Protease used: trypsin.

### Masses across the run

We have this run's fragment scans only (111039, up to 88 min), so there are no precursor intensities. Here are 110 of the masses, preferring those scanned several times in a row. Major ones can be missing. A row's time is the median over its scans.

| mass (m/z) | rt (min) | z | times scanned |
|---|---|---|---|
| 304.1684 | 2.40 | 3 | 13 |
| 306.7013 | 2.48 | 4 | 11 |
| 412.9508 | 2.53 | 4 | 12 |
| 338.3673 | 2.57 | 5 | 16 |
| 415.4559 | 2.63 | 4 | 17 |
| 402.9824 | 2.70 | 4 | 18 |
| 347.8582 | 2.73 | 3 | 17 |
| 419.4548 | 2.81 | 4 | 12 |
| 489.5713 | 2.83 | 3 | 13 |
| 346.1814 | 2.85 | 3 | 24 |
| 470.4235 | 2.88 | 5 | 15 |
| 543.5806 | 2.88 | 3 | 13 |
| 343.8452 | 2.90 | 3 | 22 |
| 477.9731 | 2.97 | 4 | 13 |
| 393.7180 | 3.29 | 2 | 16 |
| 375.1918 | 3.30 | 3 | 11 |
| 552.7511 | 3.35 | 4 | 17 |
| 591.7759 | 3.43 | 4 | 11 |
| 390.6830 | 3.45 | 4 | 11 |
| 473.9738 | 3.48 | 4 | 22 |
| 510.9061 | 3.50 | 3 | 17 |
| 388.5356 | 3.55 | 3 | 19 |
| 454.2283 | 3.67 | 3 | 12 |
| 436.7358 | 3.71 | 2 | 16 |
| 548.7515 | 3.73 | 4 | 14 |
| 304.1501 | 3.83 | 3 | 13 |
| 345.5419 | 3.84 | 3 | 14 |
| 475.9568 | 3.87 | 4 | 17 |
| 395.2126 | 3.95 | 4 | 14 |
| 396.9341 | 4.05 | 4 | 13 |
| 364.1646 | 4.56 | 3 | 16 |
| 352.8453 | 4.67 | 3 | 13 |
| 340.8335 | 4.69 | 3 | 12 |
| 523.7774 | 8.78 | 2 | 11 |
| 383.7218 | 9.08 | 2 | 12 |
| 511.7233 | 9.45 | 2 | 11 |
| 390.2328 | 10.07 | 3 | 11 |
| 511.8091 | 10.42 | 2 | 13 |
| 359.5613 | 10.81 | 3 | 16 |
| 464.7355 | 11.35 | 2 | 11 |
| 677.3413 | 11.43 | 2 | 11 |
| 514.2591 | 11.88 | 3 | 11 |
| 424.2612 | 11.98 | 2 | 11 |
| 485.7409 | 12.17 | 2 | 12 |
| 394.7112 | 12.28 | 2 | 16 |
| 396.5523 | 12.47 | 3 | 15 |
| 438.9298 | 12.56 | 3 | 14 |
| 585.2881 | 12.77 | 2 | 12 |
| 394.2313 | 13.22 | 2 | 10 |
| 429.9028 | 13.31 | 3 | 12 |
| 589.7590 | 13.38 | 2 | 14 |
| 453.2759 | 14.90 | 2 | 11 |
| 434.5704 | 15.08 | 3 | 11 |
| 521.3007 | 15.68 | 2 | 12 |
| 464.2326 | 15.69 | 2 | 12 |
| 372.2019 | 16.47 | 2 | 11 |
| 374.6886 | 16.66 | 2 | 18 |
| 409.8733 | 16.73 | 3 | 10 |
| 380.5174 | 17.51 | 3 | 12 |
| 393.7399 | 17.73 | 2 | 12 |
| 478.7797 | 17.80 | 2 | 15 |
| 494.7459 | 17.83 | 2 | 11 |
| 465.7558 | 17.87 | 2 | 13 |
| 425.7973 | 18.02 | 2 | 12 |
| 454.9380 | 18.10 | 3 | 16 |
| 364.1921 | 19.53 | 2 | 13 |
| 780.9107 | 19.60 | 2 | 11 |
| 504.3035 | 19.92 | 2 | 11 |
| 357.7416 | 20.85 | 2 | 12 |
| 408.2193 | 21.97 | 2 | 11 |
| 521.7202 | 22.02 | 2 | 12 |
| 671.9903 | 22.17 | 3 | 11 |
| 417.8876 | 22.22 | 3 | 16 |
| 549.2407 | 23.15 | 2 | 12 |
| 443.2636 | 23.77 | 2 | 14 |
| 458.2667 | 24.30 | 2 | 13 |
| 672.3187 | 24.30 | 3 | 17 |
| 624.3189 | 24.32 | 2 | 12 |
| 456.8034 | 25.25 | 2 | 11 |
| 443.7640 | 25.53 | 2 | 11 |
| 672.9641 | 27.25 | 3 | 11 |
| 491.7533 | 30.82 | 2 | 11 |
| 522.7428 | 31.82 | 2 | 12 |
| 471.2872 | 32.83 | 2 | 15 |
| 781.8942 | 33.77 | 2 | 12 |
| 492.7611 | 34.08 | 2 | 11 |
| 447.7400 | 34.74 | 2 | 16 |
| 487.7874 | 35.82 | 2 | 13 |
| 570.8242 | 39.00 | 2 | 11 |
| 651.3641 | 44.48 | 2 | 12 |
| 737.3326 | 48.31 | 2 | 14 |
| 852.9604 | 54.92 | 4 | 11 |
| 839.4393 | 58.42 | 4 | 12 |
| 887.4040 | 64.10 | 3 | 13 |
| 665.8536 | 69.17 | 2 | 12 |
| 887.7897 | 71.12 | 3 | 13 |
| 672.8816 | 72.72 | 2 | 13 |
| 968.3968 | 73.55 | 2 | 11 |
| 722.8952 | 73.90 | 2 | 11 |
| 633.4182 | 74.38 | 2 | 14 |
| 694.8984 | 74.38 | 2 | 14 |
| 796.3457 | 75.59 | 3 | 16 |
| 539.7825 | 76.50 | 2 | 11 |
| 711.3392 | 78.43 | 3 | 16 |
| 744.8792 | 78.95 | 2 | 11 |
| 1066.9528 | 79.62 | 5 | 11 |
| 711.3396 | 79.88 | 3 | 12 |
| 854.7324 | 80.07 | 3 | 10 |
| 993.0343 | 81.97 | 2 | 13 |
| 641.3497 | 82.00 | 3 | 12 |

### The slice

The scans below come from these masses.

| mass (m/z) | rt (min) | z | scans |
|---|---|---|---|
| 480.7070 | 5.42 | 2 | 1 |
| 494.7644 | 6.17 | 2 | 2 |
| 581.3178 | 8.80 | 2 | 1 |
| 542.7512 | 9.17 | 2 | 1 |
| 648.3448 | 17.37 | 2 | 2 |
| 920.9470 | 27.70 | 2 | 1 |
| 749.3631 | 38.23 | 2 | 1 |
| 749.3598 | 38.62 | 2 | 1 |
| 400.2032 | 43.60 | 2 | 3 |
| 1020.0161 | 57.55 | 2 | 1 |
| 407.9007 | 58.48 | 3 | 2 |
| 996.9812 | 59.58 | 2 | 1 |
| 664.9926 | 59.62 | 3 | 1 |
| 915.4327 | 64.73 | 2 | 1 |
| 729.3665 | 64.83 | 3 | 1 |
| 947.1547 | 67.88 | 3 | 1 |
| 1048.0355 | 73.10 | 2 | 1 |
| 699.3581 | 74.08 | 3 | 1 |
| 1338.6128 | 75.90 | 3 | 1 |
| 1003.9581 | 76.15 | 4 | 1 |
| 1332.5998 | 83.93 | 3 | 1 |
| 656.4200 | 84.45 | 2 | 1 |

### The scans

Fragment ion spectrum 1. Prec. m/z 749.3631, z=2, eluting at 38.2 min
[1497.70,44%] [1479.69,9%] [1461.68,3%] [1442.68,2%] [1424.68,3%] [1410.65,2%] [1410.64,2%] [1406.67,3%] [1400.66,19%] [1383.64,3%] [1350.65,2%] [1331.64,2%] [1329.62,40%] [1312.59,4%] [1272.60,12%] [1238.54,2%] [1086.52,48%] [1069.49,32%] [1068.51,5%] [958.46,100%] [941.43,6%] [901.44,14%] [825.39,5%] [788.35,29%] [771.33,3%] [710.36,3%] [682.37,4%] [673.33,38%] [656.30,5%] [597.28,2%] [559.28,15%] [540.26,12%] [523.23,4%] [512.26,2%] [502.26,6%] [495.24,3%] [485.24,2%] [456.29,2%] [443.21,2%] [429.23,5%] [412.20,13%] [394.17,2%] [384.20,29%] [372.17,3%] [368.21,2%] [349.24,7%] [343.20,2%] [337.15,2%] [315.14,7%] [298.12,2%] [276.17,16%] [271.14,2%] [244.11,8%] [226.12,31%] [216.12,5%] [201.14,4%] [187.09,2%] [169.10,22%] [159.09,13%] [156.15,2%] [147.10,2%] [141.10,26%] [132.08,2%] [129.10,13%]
Call: PAGWQGLDNGPETR, very likely
Assigned peaks:
ion	m/z
a2	141.10
imm. W	159.09
b2	169.10
internal GW-CO	216.12
b3	226.12
internal GW	244.11
y2	276.17
internal WQ	315.14
internal GWQ	372.17
a4	384.20
b4	412.20
internal AGWQ	443.21
y4-NH3	485.24
y4	502.26
a5	512.26
b5-NH3	523.23
b5	540.26
y5	559.28
b6	597.28
y6-NH3	656.30
y6	673.33
a7	682.37
b7	710.36
y7-NH3	771.33
y7	788.35
b8	825.39
y8	901.44
y9-NH3	941.43
y9	958.46
y10-H2O	1068.51
y10-NH3	1069.49
y10	1086.52
y11	1272.60
y12-NH3	1312.59
y12	1329.62
y13-NH3	1383.64
y13	1400.66

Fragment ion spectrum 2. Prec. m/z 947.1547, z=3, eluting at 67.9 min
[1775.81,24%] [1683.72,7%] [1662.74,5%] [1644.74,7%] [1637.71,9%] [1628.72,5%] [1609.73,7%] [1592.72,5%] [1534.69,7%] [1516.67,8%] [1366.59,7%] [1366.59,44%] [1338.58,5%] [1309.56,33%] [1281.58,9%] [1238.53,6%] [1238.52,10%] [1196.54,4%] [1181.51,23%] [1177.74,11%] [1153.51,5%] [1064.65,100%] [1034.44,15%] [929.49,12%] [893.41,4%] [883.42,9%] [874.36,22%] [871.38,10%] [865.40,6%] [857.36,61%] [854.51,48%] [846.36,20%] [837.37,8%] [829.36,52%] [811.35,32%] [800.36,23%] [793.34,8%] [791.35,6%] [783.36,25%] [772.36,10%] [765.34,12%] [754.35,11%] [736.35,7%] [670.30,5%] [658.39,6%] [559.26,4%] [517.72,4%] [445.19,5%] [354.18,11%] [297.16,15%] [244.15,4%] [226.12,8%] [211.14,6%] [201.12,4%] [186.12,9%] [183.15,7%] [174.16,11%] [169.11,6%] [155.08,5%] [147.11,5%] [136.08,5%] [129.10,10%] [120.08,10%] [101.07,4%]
Call: [Acetyl]-MDRPQSNYFGAGPAQLPLPVLQQAAK, near certain
Assigned peaks:
ion	m/z
imm. Q	101.07
imm. F	120.08
y1-H2O	129.10
imm. Y	136.08
y1	147.11
internal GP	155.08
y2-NH3	201.12
internal LP	211.14
internal PQ	226.12
internal PAQ	297.16
internal GPAQ	354.18
b3	445.19
b8++	517.72
y6	658.39
b5	670.30
y8	854.51
b7	871.38
b8	1034.44
y10	1064.65
a9	1153.51
y11	1177.74
b9	1181.51
b10	1238.53
a11	1281.58
b11	1309.56
a12	1338.58
b12	1366.59
b14-H2O	1516.67
b14	1534.69
b15-H2O	1644.74
b15	1662.74
b16	1775.81

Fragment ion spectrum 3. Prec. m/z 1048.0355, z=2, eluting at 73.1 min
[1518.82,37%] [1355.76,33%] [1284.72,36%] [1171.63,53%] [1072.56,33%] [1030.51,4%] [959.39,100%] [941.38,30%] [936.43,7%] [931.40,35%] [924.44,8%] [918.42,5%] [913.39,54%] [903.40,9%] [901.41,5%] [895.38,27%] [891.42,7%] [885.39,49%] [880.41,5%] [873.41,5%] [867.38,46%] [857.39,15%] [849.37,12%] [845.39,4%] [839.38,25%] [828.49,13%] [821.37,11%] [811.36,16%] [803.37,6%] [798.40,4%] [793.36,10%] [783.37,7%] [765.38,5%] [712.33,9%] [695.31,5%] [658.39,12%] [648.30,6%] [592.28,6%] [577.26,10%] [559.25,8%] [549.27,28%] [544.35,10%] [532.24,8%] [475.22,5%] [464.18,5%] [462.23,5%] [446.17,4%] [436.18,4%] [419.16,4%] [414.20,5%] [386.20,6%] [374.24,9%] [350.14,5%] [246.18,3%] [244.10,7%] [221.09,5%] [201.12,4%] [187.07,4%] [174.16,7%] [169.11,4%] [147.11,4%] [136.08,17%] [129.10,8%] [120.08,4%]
Call: YGEGGIYAIVDEGLNGIQVK, near certain
Assigned peaks:
ion	m/z
y1-H2O	129.10
imm. Y	136.08
y1	147.11
b2	221.09
y2	246.18
b3	350.14
y3	374.24
internal EGLN	414.20
a5	436.18
b5-H2O	446.17
b5	464.18
y5	544.35
a6	549.27
b6-H2O	559.25
b6	577.26
y6	658.39
a8	783.37
b8-H2O	793.36
b8	811.36
y8	828.49
b9	924.44
y10	1072.56
y11	1171.63
y12	1284.72
y13	1355.76
y14	1518.82

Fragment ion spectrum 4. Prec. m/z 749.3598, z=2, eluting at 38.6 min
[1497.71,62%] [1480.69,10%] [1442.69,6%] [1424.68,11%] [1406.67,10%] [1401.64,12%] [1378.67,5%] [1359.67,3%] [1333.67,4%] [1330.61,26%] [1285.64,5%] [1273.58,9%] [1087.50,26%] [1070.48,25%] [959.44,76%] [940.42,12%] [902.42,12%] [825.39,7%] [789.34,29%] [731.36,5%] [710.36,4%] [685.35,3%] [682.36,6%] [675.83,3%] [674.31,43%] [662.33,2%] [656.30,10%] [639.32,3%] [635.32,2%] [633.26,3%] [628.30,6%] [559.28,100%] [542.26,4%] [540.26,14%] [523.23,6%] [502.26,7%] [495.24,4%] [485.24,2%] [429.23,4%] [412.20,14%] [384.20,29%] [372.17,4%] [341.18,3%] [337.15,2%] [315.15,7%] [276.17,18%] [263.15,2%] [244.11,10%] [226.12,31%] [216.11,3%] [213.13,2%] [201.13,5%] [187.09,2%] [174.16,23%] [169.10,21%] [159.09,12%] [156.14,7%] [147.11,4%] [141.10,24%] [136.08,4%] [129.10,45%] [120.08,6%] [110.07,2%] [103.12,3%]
Same precursor as scan 1 and at about the same time. Recurring here: scan 1's b3, b4, b5, b7, b8, y2, y4 and y5.
Call: PAGWQGLDNGPETR, near certain
Assigned peaks:
ion	m/z
a2	141.10
imm. W	159.09
b2	169.10
b3	226.12
y2	276.17
internal AGW	315.15
internal GWQ	372.17
a4	384.20
b4	412.20
y4-NH3	485.24
y4	502.26
b5-NH3	523.23
b5	540.26
y5-NH3	542.26
y5	559.28
y6-NH3	656.30
a7	682.36
b7	710.36
b8	825.39
parent	1497.71

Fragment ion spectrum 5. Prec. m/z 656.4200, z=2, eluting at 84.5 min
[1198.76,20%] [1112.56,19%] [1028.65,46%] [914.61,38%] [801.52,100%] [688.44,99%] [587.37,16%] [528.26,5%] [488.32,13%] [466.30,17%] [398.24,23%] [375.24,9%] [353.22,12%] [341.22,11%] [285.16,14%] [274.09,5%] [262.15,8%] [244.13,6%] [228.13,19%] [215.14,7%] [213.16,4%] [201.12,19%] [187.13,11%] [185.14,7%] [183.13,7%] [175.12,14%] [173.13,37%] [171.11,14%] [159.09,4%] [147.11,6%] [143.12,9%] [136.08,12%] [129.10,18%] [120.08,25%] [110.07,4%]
Call: IGLNLITVLISR, near certain
Assigned peaks:
ion	m/z
a2	143.12
b2	171.11
y1	175.12
internal VL	213.16
internal IT	215.14
internal LN	228.13
y2	262.15
internal GLN	285.16
internal LNL	341.22
y3	375.24
b4	398.24
y4	488.32
y6	688.44
y7	801.52
y8	914.61
y9	1028.65
y11	1198.76

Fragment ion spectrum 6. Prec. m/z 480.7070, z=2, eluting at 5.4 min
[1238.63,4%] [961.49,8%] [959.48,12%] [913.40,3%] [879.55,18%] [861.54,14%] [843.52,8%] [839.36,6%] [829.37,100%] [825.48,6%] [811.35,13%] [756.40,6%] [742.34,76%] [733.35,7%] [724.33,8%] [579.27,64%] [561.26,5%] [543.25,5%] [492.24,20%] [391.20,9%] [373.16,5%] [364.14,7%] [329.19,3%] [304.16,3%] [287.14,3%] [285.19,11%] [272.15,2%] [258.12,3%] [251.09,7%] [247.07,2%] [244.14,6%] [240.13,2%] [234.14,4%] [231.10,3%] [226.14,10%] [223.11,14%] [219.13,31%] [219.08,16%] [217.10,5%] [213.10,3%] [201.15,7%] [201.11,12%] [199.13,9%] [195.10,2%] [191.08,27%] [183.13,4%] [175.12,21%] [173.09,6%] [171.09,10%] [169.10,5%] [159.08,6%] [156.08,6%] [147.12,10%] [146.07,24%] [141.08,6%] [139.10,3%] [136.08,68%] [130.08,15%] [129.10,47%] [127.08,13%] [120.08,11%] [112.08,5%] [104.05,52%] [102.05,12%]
Call: MSYSTSER, near certain
Assigned peaks:
ion	m/z
imm. E	102.05
imm. M	104.05
imm. Y	136.08
y1	175.12
a2	191.08
b2	219.08
y2-NH3	287.14
y2	304.16
y3	391.20
y4	492.24
y5-H2O	561.26
y5	579.27
y6-H2O	724.33
y6	742.34
y7-H2O	811.35
y7	829.37

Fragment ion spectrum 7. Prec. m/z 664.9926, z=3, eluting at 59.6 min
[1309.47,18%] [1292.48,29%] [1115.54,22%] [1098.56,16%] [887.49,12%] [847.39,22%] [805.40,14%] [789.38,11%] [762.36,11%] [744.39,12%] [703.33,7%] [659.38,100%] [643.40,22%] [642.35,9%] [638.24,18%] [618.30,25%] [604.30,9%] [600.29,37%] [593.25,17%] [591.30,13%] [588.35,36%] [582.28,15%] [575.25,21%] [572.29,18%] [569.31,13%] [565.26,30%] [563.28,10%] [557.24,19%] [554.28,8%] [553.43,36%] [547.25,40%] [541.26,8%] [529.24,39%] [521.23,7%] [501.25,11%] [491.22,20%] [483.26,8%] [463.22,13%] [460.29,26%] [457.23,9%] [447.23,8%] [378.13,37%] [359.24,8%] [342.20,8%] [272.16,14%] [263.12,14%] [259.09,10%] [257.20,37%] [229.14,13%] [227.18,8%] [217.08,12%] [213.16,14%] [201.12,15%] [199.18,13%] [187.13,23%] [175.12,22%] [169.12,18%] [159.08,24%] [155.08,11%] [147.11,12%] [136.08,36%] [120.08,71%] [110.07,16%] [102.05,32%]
Call: FDDLIEEENDIAQTALR isolated at M+1, near certain
Assigned peaks:
ion	m/z
imm. E	102.05
imm. F	120.08
y1	175.12
internal DLI	342.20
y3	359.24
b3	378.13
internal DDLI	457.23
y4	460.29
a4	463.22
b4	491.22
y5	588.35
b5	604.30
y6-NH3	642.35
y6	659.38
y8	887.49

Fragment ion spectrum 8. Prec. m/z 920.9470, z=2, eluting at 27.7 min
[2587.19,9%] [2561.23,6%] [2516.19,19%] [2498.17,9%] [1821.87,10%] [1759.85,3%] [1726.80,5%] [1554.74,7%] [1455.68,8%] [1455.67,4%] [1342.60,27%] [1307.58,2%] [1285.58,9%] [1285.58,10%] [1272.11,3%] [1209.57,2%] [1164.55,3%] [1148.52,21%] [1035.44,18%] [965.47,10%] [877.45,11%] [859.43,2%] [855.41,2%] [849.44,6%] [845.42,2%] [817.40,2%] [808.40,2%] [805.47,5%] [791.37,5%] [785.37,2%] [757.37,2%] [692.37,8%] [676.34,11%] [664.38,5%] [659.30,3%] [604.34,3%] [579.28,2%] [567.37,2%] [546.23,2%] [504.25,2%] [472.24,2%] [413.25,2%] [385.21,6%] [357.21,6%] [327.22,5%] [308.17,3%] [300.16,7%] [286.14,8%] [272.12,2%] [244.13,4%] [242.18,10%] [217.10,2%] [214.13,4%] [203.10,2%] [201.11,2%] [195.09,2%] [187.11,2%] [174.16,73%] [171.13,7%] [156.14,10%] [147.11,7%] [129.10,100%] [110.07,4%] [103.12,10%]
Call: IGDVLGHLDEDTAASGGGR isolated at M+1, near certain
Assigned peaks:
ion	m/z
imm. H	110.07
internal TAA	244.13
internal GDV	272.12
b3	286.14
internal LGH	308.17
b4	385.21
y6	504.25
y8-NH3	659.30
a7	664.38
y8	676.34
b7	692.37
y9	791.37
b8	805.47
y11	1035.44
y12	1148.52
b11	1164.55
y13	1285.58
y14	1342.60
y15	1455.68
y16	1554.74
y18	1726.80

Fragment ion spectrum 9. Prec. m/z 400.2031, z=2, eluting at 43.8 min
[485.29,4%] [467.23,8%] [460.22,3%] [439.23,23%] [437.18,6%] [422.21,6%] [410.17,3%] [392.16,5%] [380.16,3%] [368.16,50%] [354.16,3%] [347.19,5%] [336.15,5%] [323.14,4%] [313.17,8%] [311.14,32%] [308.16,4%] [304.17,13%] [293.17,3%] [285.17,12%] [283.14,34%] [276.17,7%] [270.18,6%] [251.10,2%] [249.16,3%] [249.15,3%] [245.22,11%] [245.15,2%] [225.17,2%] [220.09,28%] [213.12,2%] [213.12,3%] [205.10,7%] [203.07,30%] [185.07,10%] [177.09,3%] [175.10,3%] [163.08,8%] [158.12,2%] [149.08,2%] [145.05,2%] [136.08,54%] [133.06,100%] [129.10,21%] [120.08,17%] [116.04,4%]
Call: YFGVLSN, very likely
Assigned peaks:
ion	m/z
imm. F	120.08
y1	133.06
imm. Y	136.08
internal FG	205.10
y2	220.09
a2	283.14
internal FGV	304.17
b2	311.14
b3	368.16
a4	439.23
b4	467.23

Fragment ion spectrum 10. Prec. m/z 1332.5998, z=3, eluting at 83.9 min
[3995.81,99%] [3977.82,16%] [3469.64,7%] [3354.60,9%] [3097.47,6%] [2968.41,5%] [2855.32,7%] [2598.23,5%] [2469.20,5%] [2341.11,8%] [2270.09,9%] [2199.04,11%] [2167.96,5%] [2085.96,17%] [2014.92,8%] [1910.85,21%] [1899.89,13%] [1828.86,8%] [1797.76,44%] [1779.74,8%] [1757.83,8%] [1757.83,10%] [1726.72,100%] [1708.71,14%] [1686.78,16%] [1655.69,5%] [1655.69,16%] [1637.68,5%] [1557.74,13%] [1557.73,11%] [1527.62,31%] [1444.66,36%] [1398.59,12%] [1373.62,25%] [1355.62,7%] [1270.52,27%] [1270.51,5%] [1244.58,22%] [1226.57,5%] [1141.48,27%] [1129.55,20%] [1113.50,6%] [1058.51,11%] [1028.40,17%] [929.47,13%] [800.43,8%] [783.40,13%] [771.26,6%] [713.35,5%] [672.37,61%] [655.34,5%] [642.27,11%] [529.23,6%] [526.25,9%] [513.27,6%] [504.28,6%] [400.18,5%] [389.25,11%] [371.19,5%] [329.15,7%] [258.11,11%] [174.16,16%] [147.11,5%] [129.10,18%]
Call: [Gln->pyro-Glu]-QGWGDDEKELEQEQAAIADAAAELAEDAEEQPADNKK, near certain
Assigned peaks:
ion	m/z
internal EQ	258.11
internal EQA	329.15
internal LEQ	371.19
y3	389.25
internal EQAA	400.18
y4	504.28
y6-NH3	655.34
y6	672.37
b7	771.26
y7-NH3	783.40
y7	800.43
y8	929.47
b9	1028.40
y9	1058.51
y10	1129.55
b10	1141.48
y11-H2O	1226.57
y11	1244.58
b11	1270.52
y12-H2O	1355.62
y12	1373.62
b12	1398.59
y13	1444.66
b13	1527.62
y14	1557.74
b14-H2O	1637.68
b14	1655.69
y15	1686.78
b15-H2O	1708.71
b15	1726.72
y16	1757.83
b16-H2O	1779.74
b16	1797.76
y17	1828.86
y18	1899.89
b17	1910.85
y19	2014.92
y20	2085.96
b20	2167.96
y21	2199.04
y22	2270.09
y23	2341.11
y24	2469.20
y25	2598.23
y27	2855.32
y28	2968.41
y29	3097.47
y31	3354.60
y32	3469.64
parent	3995.81

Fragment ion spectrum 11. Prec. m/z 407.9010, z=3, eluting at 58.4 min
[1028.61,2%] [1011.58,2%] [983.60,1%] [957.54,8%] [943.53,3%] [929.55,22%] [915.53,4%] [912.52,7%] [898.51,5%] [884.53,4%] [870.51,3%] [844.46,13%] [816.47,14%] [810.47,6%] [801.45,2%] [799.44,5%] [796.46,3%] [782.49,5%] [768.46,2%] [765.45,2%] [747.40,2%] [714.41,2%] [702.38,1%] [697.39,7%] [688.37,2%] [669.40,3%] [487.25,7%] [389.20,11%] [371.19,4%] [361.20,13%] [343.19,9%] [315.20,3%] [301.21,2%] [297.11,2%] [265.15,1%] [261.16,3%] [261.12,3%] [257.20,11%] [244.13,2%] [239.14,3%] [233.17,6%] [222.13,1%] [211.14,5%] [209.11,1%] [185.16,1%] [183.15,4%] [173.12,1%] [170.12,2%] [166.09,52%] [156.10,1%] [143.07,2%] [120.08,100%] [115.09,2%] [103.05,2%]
Call: KDDKPLFLVF, near certain
Assigned peaks:
ion	m/z
imm. F	120.08
y1	166.09
internal PL-CO	183.15
internal PL	211.14
internal LF-CO	233.17
b2	244.13
internal LF	261.16
y2	265.15
b4	487.25
b6	697.39
a7	816.47
b7	844.46
a8	929.55
b8	957.54

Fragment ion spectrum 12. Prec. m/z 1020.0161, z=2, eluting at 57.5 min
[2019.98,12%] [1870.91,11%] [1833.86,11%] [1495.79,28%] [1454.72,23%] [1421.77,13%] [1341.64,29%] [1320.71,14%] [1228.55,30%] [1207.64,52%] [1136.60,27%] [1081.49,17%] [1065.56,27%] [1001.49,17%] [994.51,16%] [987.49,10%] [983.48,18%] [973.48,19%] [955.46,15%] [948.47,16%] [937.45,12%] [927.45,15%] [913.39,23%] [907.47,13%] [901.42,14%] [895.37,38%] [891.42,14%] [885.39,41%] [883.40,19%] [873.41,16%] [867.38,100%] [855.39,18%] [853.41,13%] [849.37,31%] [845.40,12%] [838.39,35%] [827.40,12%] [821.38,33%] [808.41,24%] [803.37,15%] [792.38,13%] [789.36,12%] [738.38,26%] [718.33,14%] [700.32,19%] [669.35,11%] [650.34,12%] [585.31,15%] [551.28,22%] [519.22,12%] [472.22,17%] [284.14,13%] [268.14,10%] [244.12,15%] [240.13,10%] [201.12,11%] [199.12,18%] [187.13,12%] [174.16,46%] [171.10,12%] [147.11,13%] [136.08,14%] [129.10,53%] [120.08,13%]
Call: IPM[Oxidation]NILLFNNN[Deamidated]GYTIER, likely; or IP[Oxidation]MNILLFNNN[Deamidated]GYTIER, long shot
Assigned peaks (first sequence):
ion	m/z
imm. F	120.08
imm. Y	136.08
b4	472.22
b5	585.31
y6	738.38
y7	853.41
y9	1081.49
y10	1228.55
y11	1341.64
y12	1454.72
Probably mixed in: PTSTTETIAAASVSAVFEQK/2 at m/z 1019.52, with y1 147.11, y4 551.28, b7 718.33, b10 973.48, y9 994.51, y10 1065.56, y11 1136.60, y12 1207.64, y13 1320.71, y14 1421.77

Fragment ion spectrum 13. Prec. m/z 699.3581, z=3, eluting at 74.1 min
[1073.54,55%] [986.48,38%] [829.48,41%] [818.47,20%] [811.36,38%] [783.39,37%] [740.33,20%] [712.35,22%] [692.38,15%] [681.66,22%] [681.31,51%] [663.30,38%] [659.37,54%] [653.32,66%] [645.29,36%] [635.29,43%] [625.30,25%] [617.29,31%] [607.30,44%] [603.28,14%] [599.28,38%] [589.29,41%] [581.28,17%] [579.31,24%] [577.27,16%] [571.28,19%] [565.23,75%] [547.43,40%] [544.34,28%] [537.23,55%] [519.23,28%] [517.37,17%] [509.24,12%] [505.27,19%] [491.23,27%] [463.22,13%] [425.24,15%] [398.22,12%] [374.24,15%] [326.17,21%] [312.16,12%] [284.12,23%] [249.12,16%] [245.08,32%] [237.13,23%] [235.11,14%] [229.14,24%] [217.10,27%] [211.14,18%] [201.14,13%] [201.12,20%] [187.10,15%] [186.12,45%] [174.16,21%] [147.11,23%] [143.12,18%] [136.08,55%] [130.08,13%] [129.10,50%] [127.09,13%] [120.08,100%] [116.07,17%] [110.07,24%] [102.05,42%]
Relative to scan 3, this peptide measures about 1.00 Da heavier. Shared peaks include that scan's b6, b8, y1, y3 and y5. Moved by the same mass: scan 3's y8 to 829.48, y10 to 1073.54.
Call: YGEGGIYAIVDEGLN[Deamidated]GIQVK, very likely
Assigned peaks:
ion	m/z
imm. E	102.05
y1-H2O	129.10
imm. Y	136.08
y1	147.11
y3	374.24
y5	544.34
b6	577.27
y6	659.37
b7	740.33
b8	811.36
y8	829.48
y10	1073.54

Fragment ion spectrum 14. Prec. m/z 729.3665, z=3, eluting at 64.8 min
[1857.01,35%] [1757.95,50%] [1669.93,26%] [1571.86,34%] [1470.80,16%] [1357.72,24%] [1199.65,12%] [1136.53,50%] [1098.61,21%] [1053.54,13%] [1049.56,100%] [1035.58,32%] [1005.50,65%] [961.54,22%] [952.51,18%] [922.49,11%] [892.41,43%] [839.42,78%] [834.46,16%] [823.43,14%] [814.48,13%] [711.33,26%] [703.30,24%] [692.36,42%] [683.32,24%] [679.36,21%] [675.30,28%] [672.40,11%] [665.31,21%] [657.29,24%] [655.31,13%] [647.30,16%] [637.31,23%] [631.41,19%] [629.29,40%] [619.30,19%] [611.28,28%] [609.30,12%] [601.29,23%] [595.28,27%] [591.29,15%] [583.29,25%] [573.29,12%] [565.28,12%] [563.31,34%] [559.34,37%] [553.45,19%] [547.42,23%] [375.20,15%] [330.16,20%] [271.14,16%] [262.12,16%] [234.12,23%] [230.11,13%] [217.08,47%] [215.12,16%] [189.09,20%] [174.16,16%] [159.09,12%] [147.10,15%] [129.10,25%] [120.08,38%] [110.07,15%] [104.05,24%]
Call: DVVSGHPEAIMPLFESLSTR isolated at M+1, very likely
Assigned peaks:
ion	m/z
imm. M	104.05
imm. H	110.07
imm. F	120.08
internal ESL	330.16
y5	563.31
b6	595.28
y6	692.36
y7	839.42
b9	892.41
y8	952.51
b10	1005.50
y9	1049.56
b11	1136.53

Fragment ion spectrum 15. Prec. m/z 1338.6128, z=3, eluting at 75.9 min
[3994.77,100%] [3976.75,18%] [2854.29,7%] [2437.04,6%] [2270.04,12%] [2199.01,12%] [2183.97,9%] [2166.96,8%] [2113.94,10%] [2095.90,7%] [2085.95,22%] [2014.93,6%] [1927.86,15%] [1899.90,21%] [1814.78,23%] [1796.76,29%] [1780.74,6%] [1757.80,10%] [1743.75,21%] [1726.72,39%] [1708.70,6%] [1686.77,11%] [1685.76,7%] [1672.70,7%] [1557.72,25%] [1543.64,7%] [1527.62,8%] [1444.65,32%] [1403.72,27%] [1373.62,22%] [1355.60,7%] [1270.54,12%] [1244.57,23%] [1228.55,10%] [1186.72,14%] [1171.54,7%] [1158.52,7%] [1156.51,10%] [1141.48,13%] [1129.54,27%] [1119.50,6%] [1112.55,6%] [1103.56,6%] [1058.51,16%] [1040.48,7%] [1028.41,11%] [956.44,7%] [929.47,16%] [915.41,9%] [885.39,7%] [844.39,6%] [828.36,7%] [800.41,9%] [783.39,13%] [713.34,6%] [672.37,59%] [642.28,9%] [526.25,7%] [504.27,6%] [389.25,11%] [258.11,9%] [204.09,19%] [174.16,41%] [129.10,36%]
Call: QGWGDDEKELEQEQAAIADAAAELAEDAEEQPADNKK isolated at M+1, near certain
Assigned peaks:
ion	m/z
y1-H2O	129.10
y3	389.25
y4	504.27
y6	672.37
y7-NH3	783.39
y7	800.41
b14-NH3++	828.36
y8	929.47
b9-NH3	1028.41
y9-H2O	1040.48
y9	1058.51
b21-H2O++	1119.50
y10	1129.54
b10-NH3	1141.48
b10	1158.52
b23++	1228.55
y11	1244.57
b11-NH3	1270.54
y12-H2O	1355.60
y12	1373.62
y13	1444.65
b13-NH3	1527.62
y14	1557.72
b14	1672.70
y15	1686.77
b15-NH3	1726.72
b15	1743.75
y16	1757.80
b16-H2O	1796.76
b16	1814.78
y18	1899.90
b17	1927.86
y19	2014.93
y20	2085.95
b19-H2O	2095.90
b19	2113.94
b20-H2O	2166.96
y21	2199.01
y22	2270.04

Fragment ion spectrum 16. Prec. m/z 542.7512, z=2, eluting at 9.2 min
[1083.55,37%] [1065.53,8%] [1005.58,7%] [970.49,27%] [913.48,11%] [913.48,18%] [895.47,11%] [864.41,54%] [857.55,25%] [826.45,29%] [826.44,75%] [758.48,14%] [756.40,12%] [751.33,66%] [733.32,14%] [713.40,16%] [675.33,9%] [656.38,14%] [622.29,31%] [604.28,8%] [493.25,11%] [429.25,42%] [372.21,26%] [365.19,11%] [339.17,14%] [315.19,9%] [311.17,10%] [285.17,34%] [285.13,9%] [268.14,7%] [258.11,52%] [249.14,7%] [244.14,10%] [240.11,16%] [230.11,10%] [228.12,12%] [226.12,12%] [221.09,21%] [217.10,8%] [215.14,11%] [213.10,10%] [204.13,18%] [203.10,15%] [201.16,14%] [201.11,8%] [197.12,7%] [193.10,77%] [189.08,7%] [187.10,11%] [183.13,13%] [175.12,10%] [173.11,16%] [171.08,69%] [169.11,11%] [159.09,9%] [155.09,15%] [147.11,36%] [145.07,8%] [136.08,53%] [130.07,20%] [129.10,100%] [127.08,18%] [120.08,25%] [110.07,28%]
Call: GYLEEQSMK, near certain
Assigned peaks:
ion	m/z
imm. Y	136.08
a2	193.10
b2	221.09
y3	365.19
y4	493.25
y5-H2O	604.28
y5	622.29
y6-H2O	733.32
y6	751.33
y7	864.41

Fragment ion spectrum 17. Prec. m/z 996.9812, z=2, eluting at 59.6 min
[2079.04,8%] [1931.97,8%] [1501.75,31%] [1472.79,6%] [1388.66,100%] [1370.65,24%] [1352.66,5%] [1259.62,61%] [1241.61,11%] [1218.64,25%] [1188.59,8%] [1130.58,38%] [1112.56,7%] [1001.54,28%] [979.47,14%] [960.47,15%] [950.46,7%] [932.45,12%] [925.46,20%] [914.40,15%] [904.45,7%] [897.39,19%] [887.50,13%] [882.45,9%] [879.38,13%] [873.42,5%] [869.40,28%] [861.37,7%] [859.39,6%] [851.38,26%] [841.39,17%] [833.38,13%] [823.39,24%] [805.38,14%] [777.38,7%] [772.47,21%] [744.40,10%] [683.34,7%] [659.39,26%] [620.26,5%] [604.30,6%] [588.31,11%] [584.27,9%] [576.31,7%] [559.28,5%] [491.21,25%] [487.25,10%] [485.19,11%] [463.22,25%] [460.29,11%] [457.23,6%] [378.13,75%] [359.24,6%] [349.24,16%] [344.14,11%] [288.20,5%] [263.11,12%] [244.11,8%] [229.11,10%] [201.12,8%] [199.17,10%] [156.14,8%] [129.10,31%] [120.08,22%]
Call: FDDLIEEENDIAQTALR isolated at M+1, near certain
Assigned peaks:
ion	m/z
imm. F	120.08
y2	288.20
internal DDL	344.14
y3	359.24
b3	378.13
internal DDLI	457.23
y4	460.29
a4	463.22
b4	491.21
b5	604.30
y6	659.39
y7	772.47
y8	887.50
y9	1001.54
y10-H2O	1112.56
y10	1130.58
y11-H2O	1241.61
y11	1259.62
y12-H2O	1370.65
y12	1388.66
y13	1501.75

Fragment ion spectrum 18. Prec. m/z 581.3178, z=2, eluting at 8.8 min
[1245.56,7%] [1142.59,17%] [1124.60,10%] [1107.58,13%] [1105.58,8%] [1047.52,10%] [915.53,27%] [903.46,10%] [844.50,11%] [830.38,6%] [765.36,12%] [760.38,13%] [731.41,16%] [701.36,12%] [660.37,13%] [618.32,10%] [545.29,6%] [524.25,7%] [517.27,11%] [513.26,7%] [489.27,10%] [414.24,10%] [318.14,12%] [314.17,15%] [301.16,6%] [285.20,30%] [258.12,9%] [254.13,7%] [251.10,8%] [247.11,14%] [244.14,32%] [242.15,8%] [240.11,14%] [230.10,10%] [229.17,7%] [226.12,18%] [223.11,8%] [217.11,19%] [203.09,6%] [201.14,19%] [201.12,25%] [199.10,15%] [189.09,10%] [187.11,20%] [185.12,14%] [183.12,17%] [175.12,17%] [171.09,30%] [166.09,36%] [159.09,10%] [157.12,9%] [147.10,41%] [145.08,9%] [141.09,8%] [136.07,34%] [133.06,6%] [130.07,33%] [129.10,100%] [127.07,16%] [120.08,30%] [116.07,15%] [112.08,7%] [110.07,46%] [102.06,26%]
Call: VM[Oxidation]ALAAQSNLK, very likely
Assigned peaks:
ion	m/z
b2	247.11
b3	318.14
y8-NH3++	414.24
y6	660.37
b7	701.36
y7	731.41
y8	844.50
y9	915.53

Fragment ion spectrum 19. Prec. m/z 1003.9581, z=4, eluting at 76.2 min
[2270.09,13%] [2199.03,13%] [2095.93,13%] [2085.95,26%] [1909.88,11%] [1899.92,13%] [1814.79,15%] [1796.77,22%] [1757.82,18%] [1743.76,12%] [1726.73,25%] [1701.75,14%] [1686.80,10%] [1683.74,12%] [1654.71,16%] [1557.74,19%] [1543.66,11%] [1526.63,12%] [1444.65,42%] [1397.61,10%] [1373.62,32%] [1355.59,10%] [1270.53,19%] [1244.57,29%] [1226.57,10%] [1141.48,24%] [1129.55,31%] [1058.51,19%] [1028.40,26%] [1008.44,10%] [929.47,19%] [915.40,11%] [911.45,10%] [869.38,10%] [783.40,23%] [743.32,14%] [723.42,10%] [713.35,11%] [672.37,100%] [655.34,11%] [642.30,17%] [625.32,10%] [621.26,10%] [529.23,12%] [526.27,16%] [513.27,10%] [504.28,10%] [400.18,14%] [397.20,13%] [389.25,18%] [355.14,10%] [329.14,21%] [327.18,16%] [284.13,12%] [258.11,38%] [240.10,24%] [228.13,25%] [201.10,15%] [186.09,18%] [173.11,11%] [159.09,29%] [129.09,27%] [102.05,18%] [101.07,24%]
Compared with scan 10, the neutral mass is about 17.03 Da heavier. Shared peaks include that scan's y13, y14, y15, y16, y18, y20, y21 and y22. Moved by the same mass: scan 10's b15 to 1743.76, b16 to 1814.79.
Call: QGWGDDEKELEQEQAAIADAAAELAEDAEEQPADNKK, very likely
Assigned peaks:
ion	m/z
a1	101.07
imm. E	102.05
imm. W	159.09
internal EQ	258.11
internal EQA	329.14
b3-NH3	355.14
y3	389.25
internal EQAA	400.18
y4	504.28
y6-NH3	655.34
y6	672.37
y7-NH3	783.40
y8-H2O	911.45
y8	929.47
b9-NH3	1028.40
y9	1058.51
y10	1129.55
b10-NH3	1141.48
y11-H2O	1226.57
y11	1244.57
b11-NH3	1270.53
y12-H2O	1355.59
y12	1373.62
b12-H2O	1397.61
y13	1444.65
b13-H2O	1526.63
y14	1557.74
b14-H2O	1654.71
y15	1686.80
b15-NH3	1726.73
b15	1743.76
y16	1757.82
b16-H2O	1796.77
b16	1814.79
y18	1899.92
b17-H2O	1909.88
y20	2085.95
b19-H2O	2095.93
y21	2199.03
y22	2270.09

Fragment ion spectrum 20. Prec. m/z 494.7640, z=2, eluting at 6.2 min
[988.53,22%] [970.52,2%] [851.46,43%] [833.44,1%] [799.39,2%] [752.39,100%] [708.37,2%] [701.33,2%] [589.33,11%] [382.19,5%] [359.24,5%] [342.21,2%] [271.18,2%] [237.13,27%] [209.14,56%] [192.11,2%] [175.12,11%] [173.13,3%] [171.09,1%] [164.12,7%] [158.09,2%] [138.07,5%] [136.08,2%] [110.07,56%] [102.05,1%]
Call: HVYTEALR, near certain
Assigned peaks:
ion	m/z
imm. E	102.05
imm. H	110.07
imm. Y	136.08
y1-NH3	158.09
y1	175.12
a2	209.14
b2	237.13
y2-NH3	271.18
y3-NH3	342.21
y3	359.24
b3-H2O	382.19
y5	589.33
b6	701.33
y6	752.39
y7-H2O	833.44
y7	851.46
parent	988.53

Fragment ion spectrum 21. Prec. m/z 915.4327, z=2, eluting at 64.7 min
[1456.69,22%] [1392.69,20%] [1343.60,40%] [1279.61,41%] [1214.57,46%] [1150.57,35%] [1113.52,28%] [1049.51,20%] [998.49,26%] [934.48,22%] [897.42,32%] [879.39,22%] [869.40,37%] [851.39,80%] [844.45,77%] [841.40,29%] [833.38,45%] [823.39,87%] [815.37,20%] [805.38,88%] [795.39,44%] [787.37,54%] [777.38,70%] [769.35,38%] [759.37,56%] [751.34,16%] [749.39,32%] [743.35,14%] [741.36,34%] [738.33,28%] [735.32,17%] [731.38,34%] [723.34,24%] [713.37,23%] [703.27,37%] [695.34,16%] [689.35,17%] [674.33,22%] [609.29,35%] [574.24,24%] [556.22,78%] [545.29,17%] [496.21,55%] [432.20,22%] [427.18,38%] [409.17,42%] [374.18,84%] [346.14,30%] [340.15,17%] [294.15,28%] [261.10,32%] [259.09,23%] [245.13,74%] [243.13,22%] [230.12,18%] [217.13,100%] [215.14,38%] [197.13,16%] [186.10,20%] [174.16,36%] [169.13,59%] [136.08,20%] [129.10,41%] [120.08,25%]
Call: LMEIETDFLEISDM[Oxidation]K, near certain
Assigned peaks:
ion	m/z
imm. F	120.08
y1-H2O	129.10
b2	245.13
y2	294.15
b3	374.18
y3	409.17
y4	496.21
y5	609.29
y6	738.33
y8	998.49
y9	1113.52
y10-CH4SO	1150.57
y10	1214.57
y11-CH4SO	1279.61
y11	1343.60
y12-CH4SO	1392.69
y12	1456.69

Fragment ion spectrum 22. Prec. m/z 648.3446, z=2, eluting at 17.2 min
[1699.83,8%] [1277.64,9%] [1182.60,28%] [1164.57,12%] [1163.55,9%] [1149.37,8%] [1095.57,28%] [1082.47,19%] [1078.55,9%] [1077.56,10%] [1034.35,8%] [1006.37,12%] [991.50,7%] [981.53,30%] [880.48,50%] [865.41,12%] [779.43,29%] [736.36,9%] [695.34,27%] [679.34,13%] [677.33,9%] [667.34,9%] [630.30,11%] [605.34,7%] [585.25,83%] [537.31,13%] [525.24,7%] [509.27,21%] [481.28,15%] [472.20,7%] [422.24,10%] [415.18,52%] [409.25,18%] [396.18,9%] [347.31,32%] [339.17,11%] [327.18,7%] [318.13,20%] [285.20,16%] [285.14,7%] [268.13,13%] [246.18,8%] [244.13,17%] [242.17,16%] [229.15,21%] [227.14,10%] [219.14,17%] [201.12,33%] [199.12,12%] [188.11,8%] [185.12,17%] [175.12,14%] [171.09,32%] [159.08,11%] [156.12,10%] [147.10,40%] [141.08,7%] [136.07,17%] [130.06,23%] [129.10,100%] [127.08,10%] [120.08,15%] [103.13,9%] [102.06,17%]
Call: LSNTTELQYVK, near certain
Assigned peaks:
ion	m/z
imm. Y	136.07
y2	246.18
y3	409.25
y4	537.31
y6	779.43
y7	880.48
y8	981.53
y9-H2O	1077.56
y9-NH3	1078.55
y9	1095.57
y10	1182.60

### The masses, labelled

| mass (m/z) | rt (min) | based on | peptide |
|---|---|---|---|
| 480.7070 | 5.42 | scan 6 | MSYSTSER |
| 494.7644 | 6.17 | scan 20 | HVYTEALR |
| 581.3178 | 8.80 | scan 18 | VM[Oxidation]ALAAQSNLK |
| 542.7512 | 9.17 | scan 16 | GYLEEQSMK |
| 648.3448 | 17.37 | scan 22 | LSNTTELQYVK |
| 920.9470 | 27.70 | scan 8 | IGDVLGHLDEDTAASGGGR isolated at M+1 |
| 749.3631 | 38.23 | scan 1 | PAGWQGLDNGPETR |
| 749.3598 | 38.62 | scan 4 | PAGWQGLDNGPETR |
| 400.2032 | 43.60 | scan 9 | YFGVLSN |
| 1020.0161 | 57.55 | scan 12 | IPM[Oxidation]NILLFNNN[Deamidated]GYTIER (site uncertain) |
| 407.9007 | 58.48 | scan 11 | KDDKPLFLVF |
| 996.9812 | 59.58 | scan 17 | FDDLIEEENDIAQTALR isolated at M+1 |
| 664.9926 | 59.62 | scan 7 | FDDLIEEENDIAQTALR isolated at M+1 |
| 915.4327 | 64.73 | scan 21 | LMEIETDFLEISDM[Oxidation]K |
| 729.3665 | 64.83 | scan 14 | DVVSGHPEAIMPLFESLSTR isolated at M+1 |
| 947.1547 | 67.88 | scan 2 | [Acetyl]-MDRPQSNYFGAGPAQLPLPVLQQAAK |
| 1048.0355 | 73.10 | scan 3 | YGEGGIYAIVDEGLNGIQVK |
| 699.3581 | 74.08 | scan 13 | YGEGGIYAIVDEGLN[Deamidated]GIQVK |
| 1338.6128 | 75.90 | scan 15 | QGWGDDEKELEQEQAAIADAAAELAEDAEEQPADNKK isolated at M+1 |
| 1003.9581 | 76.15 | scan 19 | QGWGDDEKELEQEQAAIADAAAELAEDAEEQPADNKK |
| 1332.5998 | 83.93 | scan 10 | [Gln->pyro-Glu]-QGWGDDEKELEQEQAAIADAAAELAEDAEEQPADNKK |
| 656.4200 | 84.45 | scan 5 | IGLNLITVLISR |